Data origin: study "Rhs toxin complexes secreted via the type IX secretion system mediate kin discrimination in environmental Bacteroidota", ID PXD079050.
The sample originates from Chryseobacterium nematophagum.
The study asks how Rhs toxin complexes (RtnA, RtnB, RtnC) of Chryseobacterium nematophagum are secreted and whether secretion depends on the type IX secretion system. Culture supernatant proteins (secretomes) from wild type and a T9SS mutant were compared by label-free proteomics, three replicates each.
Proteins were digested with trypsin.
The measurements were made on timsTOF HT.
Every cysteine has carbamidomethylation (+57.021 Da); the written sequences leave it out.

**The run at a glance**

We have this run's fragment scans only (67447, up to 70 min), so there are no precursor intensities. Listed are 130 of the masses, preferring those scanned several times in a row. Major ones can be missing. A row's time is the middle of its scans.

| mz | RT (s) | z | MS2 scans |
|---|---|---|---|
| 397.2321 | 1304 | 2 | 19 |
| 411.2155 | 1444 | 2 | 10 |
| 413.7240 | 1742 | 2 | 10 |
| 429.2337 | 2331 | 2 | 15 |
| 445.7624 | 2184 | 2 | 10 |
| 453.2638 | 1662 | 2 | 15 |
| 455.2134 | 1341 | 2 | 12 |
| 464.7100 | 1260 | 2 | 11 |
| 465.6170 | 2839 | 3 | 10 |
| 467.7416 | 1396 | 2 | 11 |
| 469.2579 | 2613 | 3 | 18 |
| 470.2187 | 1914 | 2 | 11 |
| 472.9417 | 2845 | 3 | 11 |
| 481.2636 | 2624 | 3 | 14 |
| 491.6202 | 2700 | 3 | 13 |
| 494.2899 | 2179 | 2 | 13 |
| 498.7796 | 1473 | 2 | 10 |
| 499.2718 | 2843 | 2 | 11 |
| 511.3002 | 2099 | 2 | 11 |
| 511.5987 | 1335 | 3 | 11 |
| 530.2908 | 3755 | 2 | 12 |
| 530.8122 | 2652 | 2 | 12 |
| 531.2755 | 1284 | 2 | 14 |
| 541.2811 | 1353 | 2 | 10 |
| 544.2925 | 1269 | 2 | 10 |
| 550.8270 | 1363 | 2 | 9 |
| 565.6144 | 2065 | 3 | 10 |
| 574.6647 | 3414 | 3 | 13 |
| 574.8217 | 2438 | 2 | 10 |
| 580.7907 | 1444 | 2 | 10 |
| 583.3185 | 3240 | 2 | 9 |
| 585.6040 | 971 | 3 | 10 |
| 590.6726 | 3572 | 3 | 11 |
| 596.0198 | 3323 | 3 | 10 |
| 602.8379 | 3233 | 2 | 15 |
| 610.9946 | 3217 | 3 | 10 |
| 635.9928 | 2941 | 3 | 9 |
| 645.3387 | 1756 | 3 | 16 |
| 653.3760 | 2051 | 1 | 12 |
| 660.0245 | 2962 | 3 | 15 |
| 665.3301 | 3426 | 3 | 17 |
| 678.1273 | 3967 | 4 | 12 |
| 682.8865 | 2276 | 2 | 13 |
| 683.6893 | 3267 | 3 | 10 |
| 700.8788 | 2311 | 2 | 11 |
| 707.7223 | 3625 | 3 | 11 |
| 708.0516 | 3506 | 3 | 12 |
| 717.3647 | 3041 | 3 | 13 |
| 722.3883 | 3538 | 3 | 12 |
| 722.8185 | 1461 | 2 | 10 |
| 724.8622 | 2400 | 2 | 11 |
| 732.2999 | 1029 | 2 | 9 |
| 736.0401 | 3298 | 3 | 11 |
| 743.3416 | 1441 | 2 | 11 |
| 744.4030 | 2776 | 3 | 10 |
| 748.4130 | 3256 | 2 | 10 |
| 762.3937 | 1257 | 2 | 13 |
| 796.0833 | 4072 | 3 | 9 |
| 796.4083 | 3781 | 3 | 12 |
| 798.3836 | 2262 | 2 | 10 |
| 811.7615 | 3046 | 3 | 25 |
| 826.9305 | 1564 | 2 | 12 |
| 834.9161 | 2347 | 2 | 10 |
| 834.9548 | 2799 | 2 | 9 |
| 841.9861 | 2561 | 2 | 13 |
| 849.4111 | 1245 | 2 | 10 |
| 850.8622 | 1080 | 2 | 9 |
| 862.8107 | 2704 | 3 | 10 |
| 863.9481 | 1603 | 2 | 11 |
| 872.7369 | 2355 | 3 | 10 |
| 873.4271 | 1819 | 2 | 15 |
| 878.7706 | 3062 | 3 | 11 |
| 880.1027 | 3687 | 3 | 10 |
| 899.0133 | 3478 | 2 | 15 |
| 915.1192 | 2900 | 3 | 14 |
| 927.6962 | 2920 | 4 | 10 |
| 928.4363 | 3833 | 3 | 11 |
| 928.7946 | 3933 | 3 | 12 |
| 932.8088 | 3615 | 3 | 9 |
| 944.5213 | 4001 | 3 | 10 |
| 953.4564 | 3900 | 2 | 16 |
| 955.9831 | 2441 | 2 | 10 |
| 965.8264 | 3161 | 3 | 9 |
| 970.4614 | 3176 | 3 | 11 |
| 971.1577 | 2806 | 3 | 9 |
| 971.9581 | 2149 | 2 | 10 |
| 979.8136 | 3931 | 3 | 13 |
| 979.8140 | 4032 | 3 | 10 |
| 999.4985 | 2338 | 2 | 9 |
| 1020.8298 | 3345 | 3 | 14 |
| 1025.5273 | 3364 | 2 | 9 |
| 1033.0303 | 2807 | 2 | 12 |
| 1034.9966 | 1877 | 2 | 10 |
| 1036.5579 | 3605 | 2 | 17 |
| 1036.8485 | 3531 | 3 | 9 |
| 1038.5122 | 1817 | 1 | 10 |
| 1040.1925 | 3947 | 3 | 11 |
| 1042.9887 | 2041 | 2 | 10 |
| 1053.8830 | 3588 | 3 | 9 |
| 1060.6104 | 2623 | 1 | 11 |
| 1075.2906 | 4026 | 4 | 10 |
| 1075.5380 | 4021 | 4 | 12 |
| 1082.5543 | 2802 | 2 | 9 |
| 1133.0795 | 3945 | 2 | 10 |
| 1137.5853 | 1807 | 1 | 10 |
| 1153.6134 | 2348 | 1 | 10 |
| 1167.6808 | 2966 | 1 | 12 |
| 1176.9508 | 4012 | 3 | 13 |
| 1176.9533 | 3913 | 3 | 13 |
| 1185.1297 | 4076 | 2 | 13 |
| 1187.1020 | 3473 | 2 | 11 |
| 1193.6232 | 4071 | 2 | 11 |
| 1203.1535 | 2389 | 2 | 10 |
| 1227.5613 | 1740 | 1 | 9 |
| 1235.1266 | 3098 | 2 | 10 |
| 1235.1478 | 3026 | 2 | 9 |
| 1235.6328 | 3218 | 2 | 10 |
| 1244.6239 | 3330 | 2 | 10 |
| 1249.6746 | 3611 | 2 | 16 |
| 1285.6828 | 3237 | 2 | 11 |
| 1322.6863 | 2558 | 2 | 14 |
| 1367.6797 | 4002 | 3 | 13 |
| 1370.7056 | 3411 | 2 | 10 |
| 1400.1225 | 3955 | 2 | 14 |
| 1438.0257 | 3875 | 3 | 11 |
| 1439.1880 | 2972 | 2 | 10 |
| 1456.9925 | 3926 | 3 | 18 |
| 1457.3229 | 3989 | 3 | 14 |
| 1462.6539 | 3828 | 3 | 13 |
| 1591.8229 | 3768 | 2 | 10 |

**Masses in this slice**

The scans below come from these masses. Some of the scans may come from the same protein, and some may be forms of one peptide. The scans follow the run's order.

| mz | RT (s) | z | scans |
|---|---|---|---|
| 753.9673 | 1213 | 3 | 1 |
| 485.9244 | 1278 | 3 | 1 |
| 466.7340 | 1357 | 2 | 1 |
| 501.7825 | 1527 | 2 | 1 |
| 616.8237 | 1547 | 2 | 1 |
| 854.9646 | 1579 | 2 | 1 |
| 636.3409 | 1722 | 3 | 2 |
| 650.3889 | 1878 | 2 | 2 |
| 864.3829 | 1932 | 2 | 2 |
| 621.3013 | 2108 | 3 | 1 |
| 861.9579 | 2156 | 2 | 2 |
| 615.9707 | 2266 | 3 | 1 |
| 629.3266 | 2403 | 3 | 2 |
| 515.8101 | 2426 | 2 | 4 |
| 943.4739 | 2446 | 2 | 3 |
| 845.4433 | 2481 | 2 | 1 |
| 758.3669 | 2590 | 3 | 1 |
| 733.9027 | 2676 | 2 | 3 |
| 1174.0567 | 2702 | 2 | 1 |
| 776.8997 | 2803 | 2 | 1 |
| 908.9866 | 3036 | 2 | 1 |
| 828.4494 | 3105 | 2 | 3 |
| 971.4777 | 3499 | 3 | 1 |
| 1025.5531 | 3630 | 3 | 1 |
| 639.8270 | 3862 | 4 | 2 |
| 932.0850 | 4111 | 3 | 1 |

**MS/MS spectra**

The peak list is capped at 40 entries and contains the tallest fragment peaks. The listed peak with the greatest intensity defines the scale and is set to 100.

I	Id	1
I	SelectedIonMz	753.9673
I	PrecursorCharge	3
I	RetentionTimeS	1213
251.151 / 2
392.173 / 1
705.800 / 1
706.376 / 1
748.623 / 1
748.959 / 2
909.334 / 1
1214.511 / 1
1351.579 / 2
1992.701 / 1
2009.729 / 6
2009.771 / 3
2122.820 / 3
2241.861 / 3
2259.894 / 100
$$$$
First choice: HLDGNEEGFSQHGDNCAGCR
Reliability: strong, 90%
Source protein: Sulfatase (D1632_07005, A0A3M7LBF3)
Fragment matches:
  2259.894 parent
  2122.820 y19
  1351.579 b12
  251.151 b2
  1214.511 b11
  909.334 y8
  392.173 y3

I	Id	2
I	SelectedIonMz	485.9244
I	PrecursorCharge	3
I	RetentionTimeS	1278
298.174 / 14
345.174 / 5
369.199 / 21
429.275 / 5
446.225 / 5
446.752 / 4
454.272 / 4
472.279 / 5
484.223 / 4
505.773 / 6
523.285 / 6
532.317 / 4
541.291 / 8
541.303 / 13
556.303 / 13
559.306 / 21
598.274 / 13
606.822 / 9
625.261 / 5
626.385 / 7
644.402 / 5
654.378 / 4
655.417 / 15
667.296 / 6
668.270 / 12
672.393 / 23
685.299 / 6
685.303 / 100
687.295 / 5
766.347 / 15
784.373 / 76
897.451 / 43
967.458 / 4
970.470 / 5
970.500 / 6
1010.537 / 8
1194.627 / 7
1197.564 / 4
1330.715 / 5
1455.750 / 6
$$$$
First choice: DKTTLIVSNDHGR
Reliability: very strong, 99%
Source protein: Sulfatase (D1632_07005, A0A3M7LBF3)
Fragment matches:
  784.373 y7
  897.451 y8
  672.393 b6
  369.199 y3
  559.306 b5
  766.347 y7-18
  556.303 y10(2+)
  541.303 b5-18
  598.274 y5
  668.270 y6-17
  606.822 y11(2+)
  1010.537 y9
  1194.627 y11-18
  505.773 y9(2+)
  667.296 y6-18
  1455.750 parent
  685.299 y6
  644.402 a6
  345.174 b3
  446.225 b4
  654.378 b6-18
  484.223 y4

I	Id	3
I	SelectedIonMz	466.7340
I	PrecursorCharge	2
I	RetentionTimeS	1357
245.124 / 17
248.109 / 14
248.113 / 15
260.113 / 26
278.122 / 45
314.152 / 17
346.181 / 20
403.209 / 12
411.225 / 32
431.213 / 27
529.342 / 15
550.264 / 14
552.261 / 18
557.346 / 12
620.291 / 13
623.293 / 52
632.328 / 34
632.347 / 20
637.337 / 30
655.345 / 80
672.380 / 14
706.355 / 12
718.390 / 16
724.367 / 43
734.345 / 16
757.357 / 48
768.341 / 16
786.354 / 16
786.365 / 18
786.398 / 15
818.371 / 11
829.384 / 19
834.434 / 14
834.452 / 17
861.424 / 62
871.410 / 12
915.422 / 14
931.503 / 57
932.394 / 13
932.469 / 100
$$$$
First choice: AHS[Dehydrated]PFTYK
Reliability: strong, 90%
Source protein: Phospholipase (D1632_13000, A0A3M7LAG9)
Fragment matches:
  655.345 y5
  861.424 y7
  623.293 b6
  278.122 b3
  724.367 y6
  411.225 y3
  637.337 y5-18
  431.213 y7(2+)
  260.113 b3-18
  786.354 b7
  768.341 b7-18
  706.355 y6-18

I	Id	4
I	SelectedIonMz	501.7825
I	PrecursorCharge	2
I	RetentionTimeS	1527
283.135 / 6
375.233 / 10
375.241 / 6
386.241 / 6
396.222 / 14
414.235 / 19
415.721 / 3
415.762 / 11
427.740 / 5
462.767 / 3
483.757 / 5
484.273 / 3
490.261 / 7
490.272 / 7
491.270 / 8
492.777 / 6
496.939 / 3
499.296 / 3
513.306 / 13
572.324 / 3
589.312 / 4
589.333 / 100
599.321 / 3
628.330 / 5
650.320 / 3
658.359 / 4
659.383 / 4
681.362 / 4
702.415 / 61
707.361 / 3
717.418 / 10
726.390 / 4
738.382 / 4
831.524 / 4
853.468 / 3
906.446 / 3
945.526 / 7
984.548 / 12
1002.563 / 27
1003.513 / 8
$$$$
First choice: GDKIVDLSR
Reliability: very strong, 99%
Source protein: Phosphoribosylformylglycinamidine synthase (D1632_12975, A0A3M7L7D6)
Fragment matches:
  589.333 y5
  702.415 y6
  1002.563 parent
  414.235 b4
  396.222 b4-18
  513.306 b5
  415.762 y7(2+)
  375.233 y3
  945.526 y8
  490.261 y4
  492.777 parent-18(2+)
  386.241 a4
  283.135 b3-18
  628.330 b6

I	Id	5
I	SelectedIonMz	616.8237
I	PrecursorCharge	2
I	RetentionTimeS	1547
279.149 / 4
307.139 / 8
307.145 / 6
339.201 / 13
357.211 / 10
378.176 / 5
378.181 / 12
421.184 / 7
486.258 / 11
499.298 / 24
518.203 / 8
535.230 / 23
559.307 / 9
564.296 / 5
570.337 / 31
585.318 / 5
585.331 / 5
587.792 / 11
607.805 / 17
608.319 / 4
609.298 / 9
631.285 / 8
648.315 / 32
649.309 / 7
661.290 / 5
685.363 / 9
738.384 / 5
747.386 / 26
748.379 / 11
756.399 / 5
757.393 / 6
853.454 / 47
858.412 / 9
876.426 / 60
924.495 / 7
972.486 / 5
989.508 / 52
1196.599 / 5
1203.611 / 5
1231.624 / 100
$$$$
First choice: DKLEVLNNCK
Reliability: very strong, 99%
Source protein: Sulfatase (D1632_07005, A0A3M7LBF3)
Fragment matches:
  876.426 y7
  989.508 y8
  648.315 y5
  747.386 y6
  535.230 y4
  607.805 parent-18(2+)
  339.201 b3-18
  486.258 b4
  357.211 b3
  858.412 y7-18
  559.307 y9(2+)
  518.203 y4-17
  631.285 y5-17
  421.184 y3
  307.145 y2
  585.318 b5
  972.486 y8-17

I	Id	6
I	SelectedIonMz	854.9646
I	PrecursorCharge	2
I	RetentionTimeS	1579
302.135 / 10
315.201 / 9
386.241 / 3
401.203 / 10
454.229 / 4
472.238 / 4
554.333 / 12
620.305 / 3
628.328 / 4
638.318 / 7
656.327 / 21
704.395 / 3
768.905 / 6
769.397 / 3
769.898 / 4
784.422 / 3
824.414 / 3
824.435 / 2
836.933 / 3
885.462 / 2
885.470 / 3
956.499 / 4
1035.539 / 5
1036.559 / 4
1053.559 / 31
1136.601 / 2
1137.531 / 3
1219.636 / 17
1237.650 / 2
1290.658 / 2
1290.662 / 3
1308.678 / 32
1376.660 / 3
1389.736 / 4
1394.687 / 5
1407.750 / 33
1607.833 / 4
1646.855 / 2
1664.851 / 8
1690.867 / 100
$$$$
First choice: no peptide assigned

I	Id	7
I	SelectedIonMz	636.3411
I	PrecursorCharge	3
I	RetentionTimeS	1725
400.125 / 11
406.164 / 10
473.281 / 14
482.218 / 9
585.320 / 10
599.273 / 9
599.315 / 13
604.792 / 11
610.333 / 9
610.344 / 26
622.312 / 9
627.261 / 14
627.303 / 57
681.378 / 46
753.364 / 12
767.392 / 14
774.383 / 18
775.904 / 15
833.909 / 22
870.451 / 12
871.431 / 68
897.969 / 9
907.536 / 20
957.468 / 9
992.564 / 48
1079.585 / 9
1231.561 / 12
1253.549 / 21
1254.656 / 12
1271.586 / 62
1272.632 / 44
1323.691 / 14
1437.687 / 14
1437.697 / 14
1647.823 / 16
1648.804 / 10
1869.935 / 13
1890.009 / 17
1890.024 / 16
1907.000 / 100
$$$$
First choice: IKDLDENSPTLAHNAIR
Reliability: very strong, 99%
Source protein: Phosphoribosylformylglycinamidine synthase (D1632_12975, A0A3M7L7D6)
Fragment matches:
  1907.000 parent
  992.564 y9
  681.378 y6
  610.344 y5
  1647.823 y15-18
  775.904 y14(2+)
  473.281 y4
  767.392 y14-17(2+)
  1437.697 y13
  1648.804 y15-17
  585.320 b5
  1079.585 y10

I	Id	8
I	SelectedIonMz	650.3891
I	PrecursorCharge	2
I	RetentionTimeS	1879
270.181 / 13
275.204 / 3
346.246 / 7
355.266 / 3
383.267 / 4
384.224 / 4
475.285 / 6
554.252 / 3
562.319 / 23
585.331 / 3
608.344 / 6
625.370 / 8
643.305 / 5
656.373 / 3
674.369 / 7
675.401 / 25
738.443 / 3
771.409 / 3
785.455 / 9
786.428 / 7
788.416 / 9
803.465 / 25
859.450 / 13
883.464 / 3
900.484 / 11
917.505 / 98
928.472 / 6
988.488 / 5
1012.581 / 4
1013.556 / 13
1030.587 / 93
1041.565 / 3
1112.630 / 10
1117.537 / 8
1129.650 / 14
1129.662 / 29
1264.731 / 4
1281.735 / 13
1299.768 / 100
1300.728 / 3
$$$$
First choice: GLVINQLSEAKK
Reliability: very strong, 99%
Source protein: Phosphoenolpyruvate carboxykinase (ATP) (pckA, A0A3M7LHN1)
Fragment matches:
  1299.768 parent
  917.505 y8
  1030.587 y9
  1129.662 y10
  803.465 y7
  675.401 y6
  562.319 y5
  1013.556 y9-17
  270.181 b3
  900.484 y8-17
  1112.630 y10-17
  785.455 y7-18
  625.370 b6
  786.428 y7-17
  346.246 y3
  608.344 b6-17
  475.285 y4
  1012.581 y9-18
  383.267 b4
  738.443 b7
  275.204 y2

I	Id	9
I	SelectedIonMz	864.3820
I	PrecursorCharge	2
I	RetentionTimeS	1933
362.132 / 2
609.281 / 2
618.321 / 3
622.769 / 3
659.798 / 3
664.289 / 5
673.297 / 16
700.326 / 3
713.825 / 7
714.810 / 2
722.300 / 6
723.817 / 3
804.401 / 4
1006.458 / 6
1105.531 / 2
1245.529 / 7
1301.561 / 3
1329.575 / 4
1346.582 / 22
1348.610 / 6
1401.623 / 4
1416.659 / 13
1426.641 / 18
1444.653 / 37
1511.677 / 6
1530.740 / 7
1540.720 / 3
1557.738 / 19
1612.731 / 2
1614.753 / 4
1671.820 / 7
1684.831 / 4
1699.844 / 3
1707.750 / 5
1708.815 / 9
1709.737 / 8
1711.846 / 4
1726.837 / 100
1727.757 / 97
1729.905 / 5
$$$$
First choice: DTYENVSDWEDKAR
Reliability: strong, 90%
Source protein: Phosphoenolpyruvate carboxykinase (ATP) (pckA, A0A3M7LHN1)
Fragment matches:
  1727.757 parent
  1006.458 y8
  1348.610 y11
  722.300 b6
  1511.677 y12
  804.401 y6
  618.321 y5
  1612.731 y13
  1105.531 y9
  362.132 b3-18

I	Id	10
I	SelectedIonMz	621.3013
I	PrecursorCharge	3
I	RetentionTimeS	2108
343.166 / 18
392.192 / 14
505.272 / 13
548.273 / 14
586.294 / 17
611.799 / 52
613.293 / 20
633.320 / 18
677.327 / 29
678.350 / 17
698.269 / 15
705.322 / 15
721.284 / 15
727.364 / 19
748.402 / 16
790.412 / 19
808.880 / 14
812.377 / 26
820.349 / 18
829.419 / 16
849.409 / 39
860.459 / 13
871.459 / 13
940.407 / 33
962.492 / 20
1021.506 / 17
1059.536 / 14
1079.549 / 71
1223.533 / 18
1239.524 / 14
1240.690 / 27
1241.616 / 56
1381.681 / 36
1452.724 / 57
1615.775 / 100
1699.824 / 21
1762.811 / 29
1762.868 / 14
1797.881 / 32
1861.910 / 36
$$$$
First choice: VM[Oxidation]YANIDQYKDLNMK
Reliability: very strong, 99%
Source protein: Phospholipase (D1632_13000, A0A3M7LAG9)
Fragment matches:
  1615.775 y13
  1452.724 y12
  1381.681 y11
  1762.811 y14
  613.293 b10-17(2+)
  1021.506 y8-18
  748.402 y6
  392.192 y3
  505.272 y4

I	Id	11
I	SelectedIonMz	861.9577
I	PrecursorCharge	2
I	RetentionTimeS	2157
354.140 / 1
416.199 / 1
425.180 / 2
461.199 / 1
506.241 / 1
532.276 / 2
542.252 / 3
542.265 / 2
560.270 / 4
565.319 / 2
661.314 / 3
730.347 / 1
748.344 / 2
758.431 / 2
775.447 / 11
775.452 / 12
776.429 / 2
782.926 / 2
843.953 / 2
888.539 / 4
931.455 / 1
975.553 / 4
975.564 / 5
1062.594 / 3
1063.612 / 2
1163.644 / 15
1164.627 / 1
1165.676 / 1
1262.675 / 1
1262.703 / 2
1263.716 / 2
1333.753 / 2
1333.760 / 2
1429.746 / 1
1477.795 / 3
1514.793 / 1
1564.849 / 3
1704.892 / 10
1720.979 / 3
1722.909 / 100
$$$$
First choice: GIFDVESPKIFDEVK
Reliability: weak, 60%
Source protein: Phosphoribosylformylglycinamidine synthase (D1632_12975, A0A3M7L7D6), if the peptide is right
Fragment matches:
  975.553 y8
  1062.594 y9
  661.314 b6
  532.276 b5
  748.344 b7
  730.347 b7-18

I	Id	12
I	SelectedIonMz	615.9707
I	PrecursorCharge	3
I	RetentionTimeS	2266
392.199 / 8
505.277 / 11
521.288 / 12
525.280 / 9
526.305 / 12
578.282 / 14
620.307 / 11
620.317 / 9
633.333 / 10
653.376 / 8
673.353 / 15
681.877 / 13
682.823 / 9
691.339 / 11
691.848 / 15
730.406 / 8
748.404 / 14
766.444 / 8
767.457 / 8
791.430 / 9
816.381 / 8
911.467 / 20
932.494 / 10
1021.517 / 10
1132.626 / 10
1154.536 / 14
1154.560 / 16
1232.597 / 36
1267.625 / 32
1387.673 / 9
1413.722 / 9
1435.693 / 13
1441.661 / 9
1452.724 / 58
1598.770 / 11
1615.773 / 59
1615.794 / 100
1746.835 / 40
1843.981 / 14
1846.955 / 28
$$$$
Relative to scan 10, this peptide measures about 15.99 Da lighter. Shared peaks include that scan's y3, y4, y6, y12 and y13. Moved by the same mass: scan 10's y14 to 1746.835.
First choice: VMYANIDQYKDLNMK
Reliability: very strong, 99%
Source protein: Phospholipase (D1632_13000, A0A3M7LAG9)
Fragment matches:
  1615.773 y13
  1452.724 y12
  1746.835 y14
  1267.625 y10
  911.467 y7
  1154.560 y9
  748.404 y6
  1435.693 y12-17
  620.307 y5
  691.339 y11(2+)
  505.277 y4
  1598.770 y13-17
  1021.517 y8-18
  682.823 y11-17(2+)
  730.406 y6-18
  392.199 y3

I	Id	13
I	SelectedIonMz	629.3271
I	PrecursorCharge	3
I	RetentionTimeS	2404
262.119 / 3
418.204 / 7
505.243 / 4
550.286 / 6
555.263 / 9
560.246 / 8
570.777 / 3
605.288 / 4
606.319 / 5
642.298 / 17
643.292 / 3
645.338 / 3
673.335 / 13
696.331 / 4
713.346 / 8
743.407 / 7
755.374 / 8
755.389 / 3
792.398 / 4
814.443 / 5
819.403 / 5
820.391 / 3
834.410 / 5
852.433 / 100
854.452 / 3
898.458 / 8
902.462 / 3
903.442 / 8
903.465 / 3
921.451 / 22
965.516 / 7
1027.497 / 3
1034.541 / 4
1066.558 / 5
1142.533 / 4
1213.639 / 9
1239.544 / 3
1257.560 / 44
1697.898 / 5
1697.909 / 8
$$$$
First choice: GMKDQIFTIPLSHGEGR
Reliability: very strong, 99%
Source protein: Phosphoribosylformylglycinamidine synthase (D1632_12975, A0A3M7L7D6)
Fragment matches:
  852.433 y8
  921.451 b8
  642.298 y6
  673.335 b6
  1213.639 y11
  555.263 y5
  755.374 y7
  903.442 b8-18
  560.246 b5
  418.204 y4
  965.516 y9
  819.403 b15-17(2+)
  1066.558 y10
  1697.898 y15
  834.410 y8-18
  1034.541 b9
  645.338 a6
  820.391 b7

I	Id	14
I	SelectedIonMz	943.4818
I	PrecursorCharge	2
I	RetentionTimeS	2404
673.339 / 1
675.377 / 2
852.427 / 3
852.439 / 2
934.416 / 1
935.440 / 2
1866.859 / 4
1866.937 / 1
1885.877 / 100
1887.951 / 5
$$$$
First choice: GMKDQIFTIPLSHGEGR
Reliability: weak, 60%
Source protein: Phosphoribosylformylglycinamidine synthase (D1632_12975, A0A3M7L7D6), if the peptide is right
Fragment matches:
  852.427 y8
  673.339 b6

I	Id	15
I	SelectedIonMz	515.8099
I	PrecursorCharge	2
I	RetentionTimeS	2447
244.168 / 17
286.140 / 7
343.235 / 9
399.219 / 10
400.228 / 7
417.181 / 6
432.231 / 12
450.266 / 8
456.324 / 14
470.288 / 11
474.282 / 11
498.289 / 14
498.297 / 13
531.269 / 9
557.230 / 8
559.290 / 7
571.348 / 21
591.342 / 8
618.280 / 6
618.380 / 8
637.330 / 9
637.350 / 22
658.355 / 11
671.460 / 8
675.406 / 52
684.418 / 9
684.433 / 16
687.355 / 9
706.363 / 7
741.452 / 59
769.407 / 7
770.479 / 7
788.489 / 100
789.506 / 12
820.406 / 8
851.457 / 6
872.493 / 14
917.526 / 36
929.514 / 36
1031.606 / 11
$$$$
First choice: no reliable match
A peptide near this m/z would explain some peaks: TGMGIDLVPK, charge 2, m/z 515.78; its peaks: y3 343.235, y5 571.348, y6 684.433, y7 741.452, y8 872.493, y9 929.514

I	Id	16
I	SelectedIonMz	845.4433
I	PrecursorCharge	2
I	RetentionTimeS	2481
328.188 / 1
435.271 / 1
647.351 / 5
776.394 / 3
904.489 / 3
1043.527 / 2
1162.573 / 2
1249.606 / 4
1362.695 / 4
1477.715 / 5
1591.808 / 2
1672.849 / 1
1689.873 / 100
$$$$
First choice: VIDLSEEKEPDIFR
Reliability: very strong, 99%
Source protein: Phosphoenolpyruvate carboxykinase (ATP) (pckA, A0A3M7LHN1)
Fragment matches:
  1689.873 parent
  1477.715 y12
  647.351 y5
  1362.695 y11
  1249.606 y10
  776.394 y6
  904.489 y7
  1162.573 y9
  1043.527 b9
  435.271 y3
  328.188 b3

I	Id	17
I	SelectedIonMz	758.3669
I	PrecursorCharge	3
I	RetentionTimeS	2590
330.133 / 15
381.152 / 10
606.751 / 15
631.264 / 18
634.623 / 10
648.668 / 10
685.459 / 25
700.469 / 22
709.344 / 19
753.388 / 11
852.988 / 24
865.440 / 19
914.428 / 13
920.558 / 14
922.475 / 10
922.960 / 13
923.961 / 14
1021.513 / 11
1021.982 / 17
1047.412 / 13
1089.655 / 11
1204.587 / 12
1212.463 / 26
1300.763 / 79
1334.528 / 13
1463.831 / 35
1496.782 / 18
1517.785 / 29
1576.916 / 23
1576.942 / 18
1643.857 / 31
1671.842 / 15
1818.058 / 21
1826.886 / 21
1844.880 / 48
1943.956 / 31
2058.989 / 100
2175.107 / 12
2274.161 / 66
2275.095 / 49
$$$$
First choice: DVDVN[Deamidated]GHAENWDGYLQAIKK
Reliability: strong, 85%
Source protein: Sulfatase (D1632_07005, A0A3M7LBF3)
Fragment matches:
  2058.989 y18
  1844.880 y16
  1943.956 y17
  1517.785 y13-18
  700.469 y6
  1826.886 y16-18
  865.440 y15(2+)
  330.133 b3
  920.558 y8
  914.428 y16-17(2+)
  922.960 y16(2+)
  381.152 int. N[Deamidated]GHA

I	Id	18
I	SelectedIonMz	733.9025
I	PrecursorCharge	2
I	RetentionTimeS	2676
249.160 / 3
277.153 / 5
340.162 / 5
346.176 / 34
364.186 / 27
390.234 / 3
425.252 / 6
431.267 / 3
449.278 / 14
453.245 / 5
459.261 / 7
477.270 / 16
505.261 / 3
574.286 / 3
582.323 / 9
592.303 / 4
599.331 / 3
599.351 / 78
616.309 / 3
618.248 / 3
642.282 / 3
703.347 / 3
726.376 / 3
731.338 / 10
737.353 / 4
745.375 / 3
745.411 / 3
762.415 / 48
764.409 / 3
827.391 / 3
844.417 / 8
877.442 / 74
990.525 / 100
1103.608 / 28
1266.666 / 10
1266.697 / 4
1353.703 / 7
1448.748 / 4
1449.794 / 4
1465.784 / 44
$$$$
First choice: ISYILDYPQNIK
Reliability: very strong, 99%
Source protein: Phospholipase (D1632_13000, A0A3M7LAG9)
Fragment matches:
  990.525 y8
  599.351 y5
  877.442 y7
  762.415 y6
  346.176 b3-18
  1103.608 y9
  364.186 b3
  477.270 b4
  449.278 a4
  1266.666 y10
  582.323 y5-17
  1353.703 y11
  459.261 b4-18
  453.245 int. PQNI
  340.162 int. PQN
  277.153 int. YI
  249.160 int. YI-28

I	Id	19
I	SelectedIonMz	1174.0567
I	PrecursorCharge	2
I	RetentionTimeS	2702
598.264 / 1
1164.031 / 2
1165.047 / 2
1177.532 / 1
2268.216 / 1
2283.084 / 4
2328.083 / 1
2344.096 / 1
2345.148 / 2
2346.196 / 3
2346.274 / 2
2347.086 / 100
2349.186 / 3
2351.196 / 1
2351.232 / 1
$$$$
First choice: LAM[Oxidation]EHPEMFAAVVSVCAPTDR
Reliability: weak, 55%
Source protein: Phospholipase (D1632_13000, A0A3M7LAG9), if the peptide is right
Fragment matches:
  2347.086 parent
  1165.047 parent-18(2+)
  598.264 b5

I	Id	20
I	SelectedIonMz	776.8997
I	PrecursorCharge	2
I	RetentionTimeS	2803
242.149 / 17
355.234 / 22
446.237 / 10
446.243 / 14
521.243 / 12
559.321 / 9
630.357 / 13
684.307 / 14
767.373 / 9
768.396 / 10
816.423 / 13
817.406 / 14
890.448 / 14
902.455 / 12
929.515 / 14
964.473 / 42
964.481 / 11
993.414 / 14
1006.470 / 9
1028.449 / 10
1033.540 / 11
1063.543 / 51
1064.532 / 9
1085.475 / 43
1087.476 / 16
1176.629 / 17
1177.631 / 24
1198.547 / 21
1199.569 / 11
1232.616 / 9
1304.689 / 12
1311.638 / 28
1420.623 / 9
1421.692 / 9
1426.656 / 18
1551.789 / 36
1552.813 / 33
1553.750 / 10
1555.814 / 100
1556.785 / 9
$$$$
First choice: LQIIGGTWYGGEMK
Reliability: strong, 90%
Source protein: Phosphoenolpyruvate carboxykinase (ATP) (pckA, A0A3M7LHN1)
Fragment matches:
  1085.475 y10
  1311.638 y12
  355.234 b3
  1198.547 y11
  242.149 b2
  684.307 y6
  521.243 y5
  1028.449 y9
  1421.692 y13-18

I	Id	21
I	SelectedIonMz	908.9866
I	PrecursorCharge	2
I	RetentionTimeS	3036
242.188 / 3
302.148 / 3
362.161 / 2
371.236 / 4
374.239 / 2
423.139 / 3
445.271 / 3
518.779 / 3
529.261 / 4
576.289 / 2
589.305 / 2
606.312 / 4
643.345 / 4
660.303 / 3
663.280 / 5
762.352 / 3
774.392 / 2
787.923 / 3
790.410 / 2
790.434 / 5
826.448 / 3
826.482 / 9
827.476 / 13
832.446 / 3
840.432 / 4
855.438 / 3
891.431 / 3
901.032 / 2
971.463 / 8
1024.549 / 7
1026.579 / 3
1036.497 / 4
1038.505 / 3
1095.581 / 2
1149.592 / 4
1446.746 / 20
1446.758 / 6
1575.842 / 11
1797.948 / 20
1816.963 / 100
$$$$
First choice: ELKPISLMDLATVCAR
Reliability: strong, 90%
Source protein: Phosphoribosylformylglycinamidine synthase (D1632_12975, A0A3M7L7D6)
Fragment matches:
  1446.746 y13
  790.434 y7
  1149.592 y10
  1036.497 y9
  371.236 b3
  606.312 y5
  660.303 y6-17
  787.923 y14(2+)

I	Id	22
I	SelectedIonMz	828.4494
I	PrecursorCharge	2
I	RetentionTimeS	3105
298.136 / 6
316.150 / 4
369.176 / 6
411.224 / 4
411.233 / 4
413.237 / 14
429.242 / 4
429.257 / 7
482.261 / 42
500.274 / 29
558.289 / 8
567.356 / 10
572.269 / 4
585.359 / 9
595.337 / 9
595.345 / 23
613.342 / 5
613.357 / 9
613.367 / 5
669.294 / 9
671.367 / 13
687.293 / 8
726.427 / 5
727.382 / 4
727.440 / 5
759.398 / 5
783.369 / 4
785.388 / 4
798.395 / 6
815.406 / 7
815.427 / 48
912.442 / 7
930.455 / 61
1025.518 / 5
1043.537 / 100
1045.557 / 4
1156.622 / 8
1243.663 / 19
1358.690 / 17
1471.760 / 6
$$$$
First choice: AIIDSIIDGSIENAPK
Reliability: very strong, 99%
Source protein: Phosphoenolpyruvate carboxykinase (ATP) (pckA, A0A3M7LHN1)
Fragment matches:
  1043.537 y10
  930.455 y9
  815.427 y8
  482.261 b5-18
  500.274 b5
  595.345 b6-18
  1243.663 y12
  1358.690 y13
  413.237 b4
  671.367 y6
  613.357 b6
  585.359 a6
  558.289 y5
  1156.622 y11
  912.442 y9-18
  798.395 y8-17
  1471.760 y14
  1025.518 y10-18
  726.427 b7
  316.150 int. IDS
  411.233 y4-18
  429.242 y4
  727.382 y14-18(2+)

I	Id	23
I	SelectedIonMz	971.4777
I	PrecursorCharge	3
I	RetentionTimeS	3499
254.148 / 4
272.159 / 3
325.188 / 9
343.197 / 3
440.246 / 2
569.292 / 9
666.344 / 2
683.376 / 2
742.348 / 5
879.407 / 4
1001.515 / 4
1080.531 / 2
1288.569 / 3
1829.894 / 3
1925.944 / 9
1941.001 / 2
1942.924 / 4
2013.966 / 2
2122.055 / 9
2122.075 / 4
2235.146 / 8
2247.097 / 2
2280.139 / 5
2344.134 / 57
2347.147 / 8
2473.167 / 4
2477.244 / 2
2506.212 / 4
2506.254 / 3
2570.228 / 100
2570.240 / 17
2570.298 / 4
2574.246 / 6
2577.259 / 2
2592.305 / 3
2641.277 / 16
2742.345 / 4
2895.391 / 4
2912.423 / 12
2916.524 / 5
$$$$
First choice: GITAPEPSFSPAFGEAFLTLHPTM[Oxidation]YSK
Reliability: strong, 90%
Source protein: Phosphoenolpyruvate carboxykinase (ATP) (pckA, A0A3M7LHN1)
Fragment matches:
  2570.228 y23
  2344.134 y21
  2641.277 y24
  2912.423 parent
  1925.944 y17
  325.188 b4-18
  569.292 b6
  742.348 y6
  2280.139 y21-64
  2742.345 y25
  254.148 b3-18
  879.407 y7
  2473.167 y22
  343.197 b4
  272.159 b3
  666.344 b7
  2247.097 y20
  1080.531 y19(2+)
  2577.259 y24-64
  440.246 b5

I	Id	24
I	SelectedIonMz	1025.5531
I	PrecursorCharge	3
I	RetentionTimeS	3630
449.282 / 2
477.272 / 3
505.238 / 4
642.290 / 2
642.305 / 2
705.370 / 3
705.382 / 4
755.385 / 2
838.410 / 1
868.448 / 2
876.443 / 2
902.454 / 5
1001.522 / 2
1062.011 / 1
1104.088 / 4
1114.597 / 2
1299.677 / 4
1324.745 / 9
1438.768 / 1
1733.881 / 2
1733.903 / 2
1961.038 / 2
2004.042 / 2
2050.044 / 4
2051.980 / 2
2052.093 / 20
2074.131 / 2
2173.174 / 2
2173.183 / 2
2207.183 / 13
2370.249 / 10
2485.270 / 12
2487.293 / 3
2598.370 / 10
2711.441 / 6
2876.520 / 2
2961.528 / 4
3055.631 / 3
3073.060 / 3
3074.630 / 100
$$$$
Compared with scan 18, this peptide measures about 1607.85 Da heavier. Shared peaks include scan 18's b4. Moved by the same mass: scan 18's y5 to 2207.183 (y20 here), y6 to 2370.249 (y21 here), y7 to 2485.270 (y22 here), y8 to 2598.370 (y23 here), y9 to 2711.441 (y24 here).
First choice: ISYILDYPQ[Deamidated]NIKSDVPLIVFLHGSGER
Reliability: weak, 55%
Other possibilities: ISYILDYPQN[Deamidated]IKSDVPLIVFLHGSGER [very weak, 35%]
Too few site-determining ions to place the modification firmly.
Source protein: Phospholipase (D1632_13000, A0A3M7LAG9)
Fragment matches, taking the likeliest candidate:
  3074.630 parent
  2207.183 y20
  2485.270 y22
  2370.249 y21
  2598.370 y23
  1324.745 y12
  2711.441 y24
  902.454 y8
  705.382 b6
  2961.528 y26
  1104.088 y20(2+)
  505.238 y5
  1299.677 y23(2+)
  477.272 b4
  1733.881 b15-17
  642.290 y6
  1001.522 y9
  868.448 b7
  2074.131 b18
  755.385 y7
  1961.038 b17
  1114.597 y10
  2173.183 b19

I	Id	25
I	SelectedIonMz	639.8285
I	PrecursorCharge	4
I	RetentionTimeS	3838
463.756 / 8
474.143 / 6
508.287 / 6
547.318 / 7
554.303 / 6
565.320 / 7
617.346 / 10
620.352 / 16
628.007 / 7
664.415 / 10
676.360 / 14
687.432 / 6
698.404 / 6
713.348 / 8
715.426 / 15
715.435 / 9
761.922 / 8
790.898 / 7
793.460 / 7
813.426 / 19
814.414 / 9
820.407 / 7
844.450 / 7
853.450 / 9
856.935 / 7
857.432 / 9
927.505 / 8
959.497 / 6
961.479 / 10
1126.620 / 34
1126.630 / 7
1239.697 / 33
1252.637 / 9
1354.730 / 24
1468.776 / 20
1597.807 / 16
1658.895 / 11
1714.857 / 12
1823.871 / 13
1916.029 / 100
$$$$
First choice: not identified

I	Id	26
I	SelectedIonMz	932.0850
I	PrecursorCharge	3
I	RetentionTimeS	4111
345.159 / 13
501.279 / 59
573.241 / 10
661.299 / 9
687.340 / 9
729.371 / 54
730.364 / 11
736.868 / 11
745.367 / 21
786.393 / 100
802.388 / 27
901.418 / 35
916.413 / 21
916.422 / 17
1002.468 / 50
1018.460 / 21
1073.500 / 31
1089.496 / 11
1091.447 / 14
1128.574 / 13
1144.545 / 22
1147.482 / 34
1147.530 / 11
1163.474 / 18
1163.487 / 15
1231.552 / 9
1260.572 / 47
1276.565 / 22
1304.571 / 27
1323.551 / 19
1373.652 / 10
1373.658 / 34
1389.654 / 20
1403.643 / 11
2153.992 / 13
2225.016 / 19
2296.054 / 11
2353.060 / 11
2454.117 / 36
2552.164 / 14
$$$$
First choice: GLTGGFGSHSVCGGFRAGSCGRSFGYR
Reliability: weak, 60%
Fragment matches:
  1002.468 y8
  901.418 b10
  1089.496 y9
  1403.643 b15-18
  1373.652 y12
  687.340 y12(2+)
Probably mixed in: NM[Oxidation]VTGAAQMDGAILVCAATDGPMPQTR, charge 3, m/z 931.42; its peaks: y4 501.279, b7 661.299, y6 729.371, y7 786.393, y11 1144.545, b12 1163.487, b14 1389.654

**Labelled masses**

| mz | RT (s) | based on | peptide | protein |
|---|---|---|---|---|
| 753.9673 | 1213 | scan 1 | HLDGNEEGFSQHGDNCAGCR | Sulfatase (A0A3M7LBF3) |
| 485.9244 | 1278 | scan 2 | DKTTLIVSNDHGR | Sulfatase (A0A3M7LBF3) |
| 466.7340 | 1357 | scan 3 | AHS[Dehydrated]PFTYK | Phospholipase (A0A3M7LAG9) |
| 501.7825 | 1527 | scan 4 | GDKIVDLSR | Phosphoribosylformylglycinamidine synthase (A0A3M7L7D6) |
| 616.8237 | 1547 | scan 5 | DKLEVLNNCK | Sulfatase (A0A3M7LBF3) |
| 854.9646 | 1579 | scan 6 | unknown | - |
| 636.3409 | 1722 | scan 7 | IKDLDENSPTLAHNAIR | Phosphoribosylformylglycinamidine synthase (A0A3M7L7D6) |
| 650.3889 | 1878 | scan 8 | GLVINQLSEAKK | pckA |
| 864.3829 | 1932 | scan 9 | DTYENVSDWEDKAR | pckA |
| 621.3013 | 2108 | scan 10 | VM[Oxidation]YANIDQYKDLNMK | Phospholipase (A0A3M7LAG9) |
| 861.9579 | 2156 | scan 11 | GIFDVESPKIFDEVK (uncertain) | Phosphoribosylformylglycinamidine synthase (A0A3M7L7D6), if the peptide is right |
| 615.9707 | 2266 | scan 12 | VMYANIDQYKDLNMK | Phospholipase (A0A3M7LAG9) |
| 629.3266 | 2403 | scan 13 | GMKDQIFTIPLSHGEGR | Phosphoribosylformylglycinamidine synthase (A0A3M7L7D6) |
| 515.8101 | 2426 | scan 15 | unknown | - |
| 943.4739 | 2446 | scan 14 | GMKDQIFTIPLSHGEGR (uncertain) | Phosphoribosylformylglycinamidine synthase (A0A3M7L7D6), if the peptide is right |
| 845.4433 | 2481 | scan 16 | VIDLSEEKEPDIFR | pckA |
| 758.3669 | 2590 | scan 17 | DVDVN[Deamidated]GHAENWDGYLQAIKK | Sulfatase (A0A3M7LBF3) |
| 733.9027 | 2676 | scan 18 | ISYILDYPQNIK | Phospholipase (A0A3M7LAG9) |
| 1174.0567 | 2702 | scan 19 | LAM[Oxidation]EHPEMFAAVVSVCAPTDR (uncertain) | Phospholipase (A0A3M7LAG9), if the peptide is right |
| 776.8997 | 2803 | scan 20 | LQIIGGTWYGGEMK | pckA |
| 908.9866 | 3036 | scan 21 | ELKPISLMDLATVCAR | Phosphoribosylformylglycinamidine synthase (A0A3M7L7D6) |
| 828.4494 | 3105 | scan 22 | AIIDSIIDGSIENAPK | pckA |
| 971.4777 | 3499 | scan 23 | GITAPEPSFSPAFGEAFLTLHPTM[Oxidation]YSK | pckA |
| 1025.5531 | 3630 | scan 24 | ISYILDYPQ[Deamidated]NIKSDVPLIVFLHGSGER (site uncertain) | Phospholipase (A0A3M7LAG9) |
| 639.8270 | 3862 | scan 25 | unknown | - |
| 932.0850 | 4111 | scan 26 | GLTGGFGSHSVCGGFRAGSCGRSFGYR (uncertain) | - |

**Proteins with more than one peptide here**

- Scans 1, 2, 5 and 17: 4 peptides of Sulfatase (D1632_07005, A0A3M7LBF3). These scans cover residues 136-145, 196-215 and 235-267 of its 319 residues.
- Scans 3, 10, 12, 18 and 24: 4 peptides of Phospholipase (D1632_13000, A0A3M7LAG9). These scans cover residues 38-64, 73-80 and 159-173 of its 235 residues. Scan 19 may belong here too.
- Scans 4, 7, 13 and 21: 4 peptides of Phosphoribosylformylglycinamidine synthase (D1632_12975, A0A3M7L7D6). These scans cover residues 257-272, 584-592, 1090-1106 and 1127-1143 of its 1231 residues. Scans 11 and 14 may belong here too.
- Scans 8, 9, 16, 20, 22 and 23: 6 peptides of Phosphoenolpyruvate carboxykinase (ATP) (pckA, A0A3M7LHN1). These scans cover residues 100-111, 194-207, 284-297, 390-416, 450-465 and 491-504 of its 539 residues.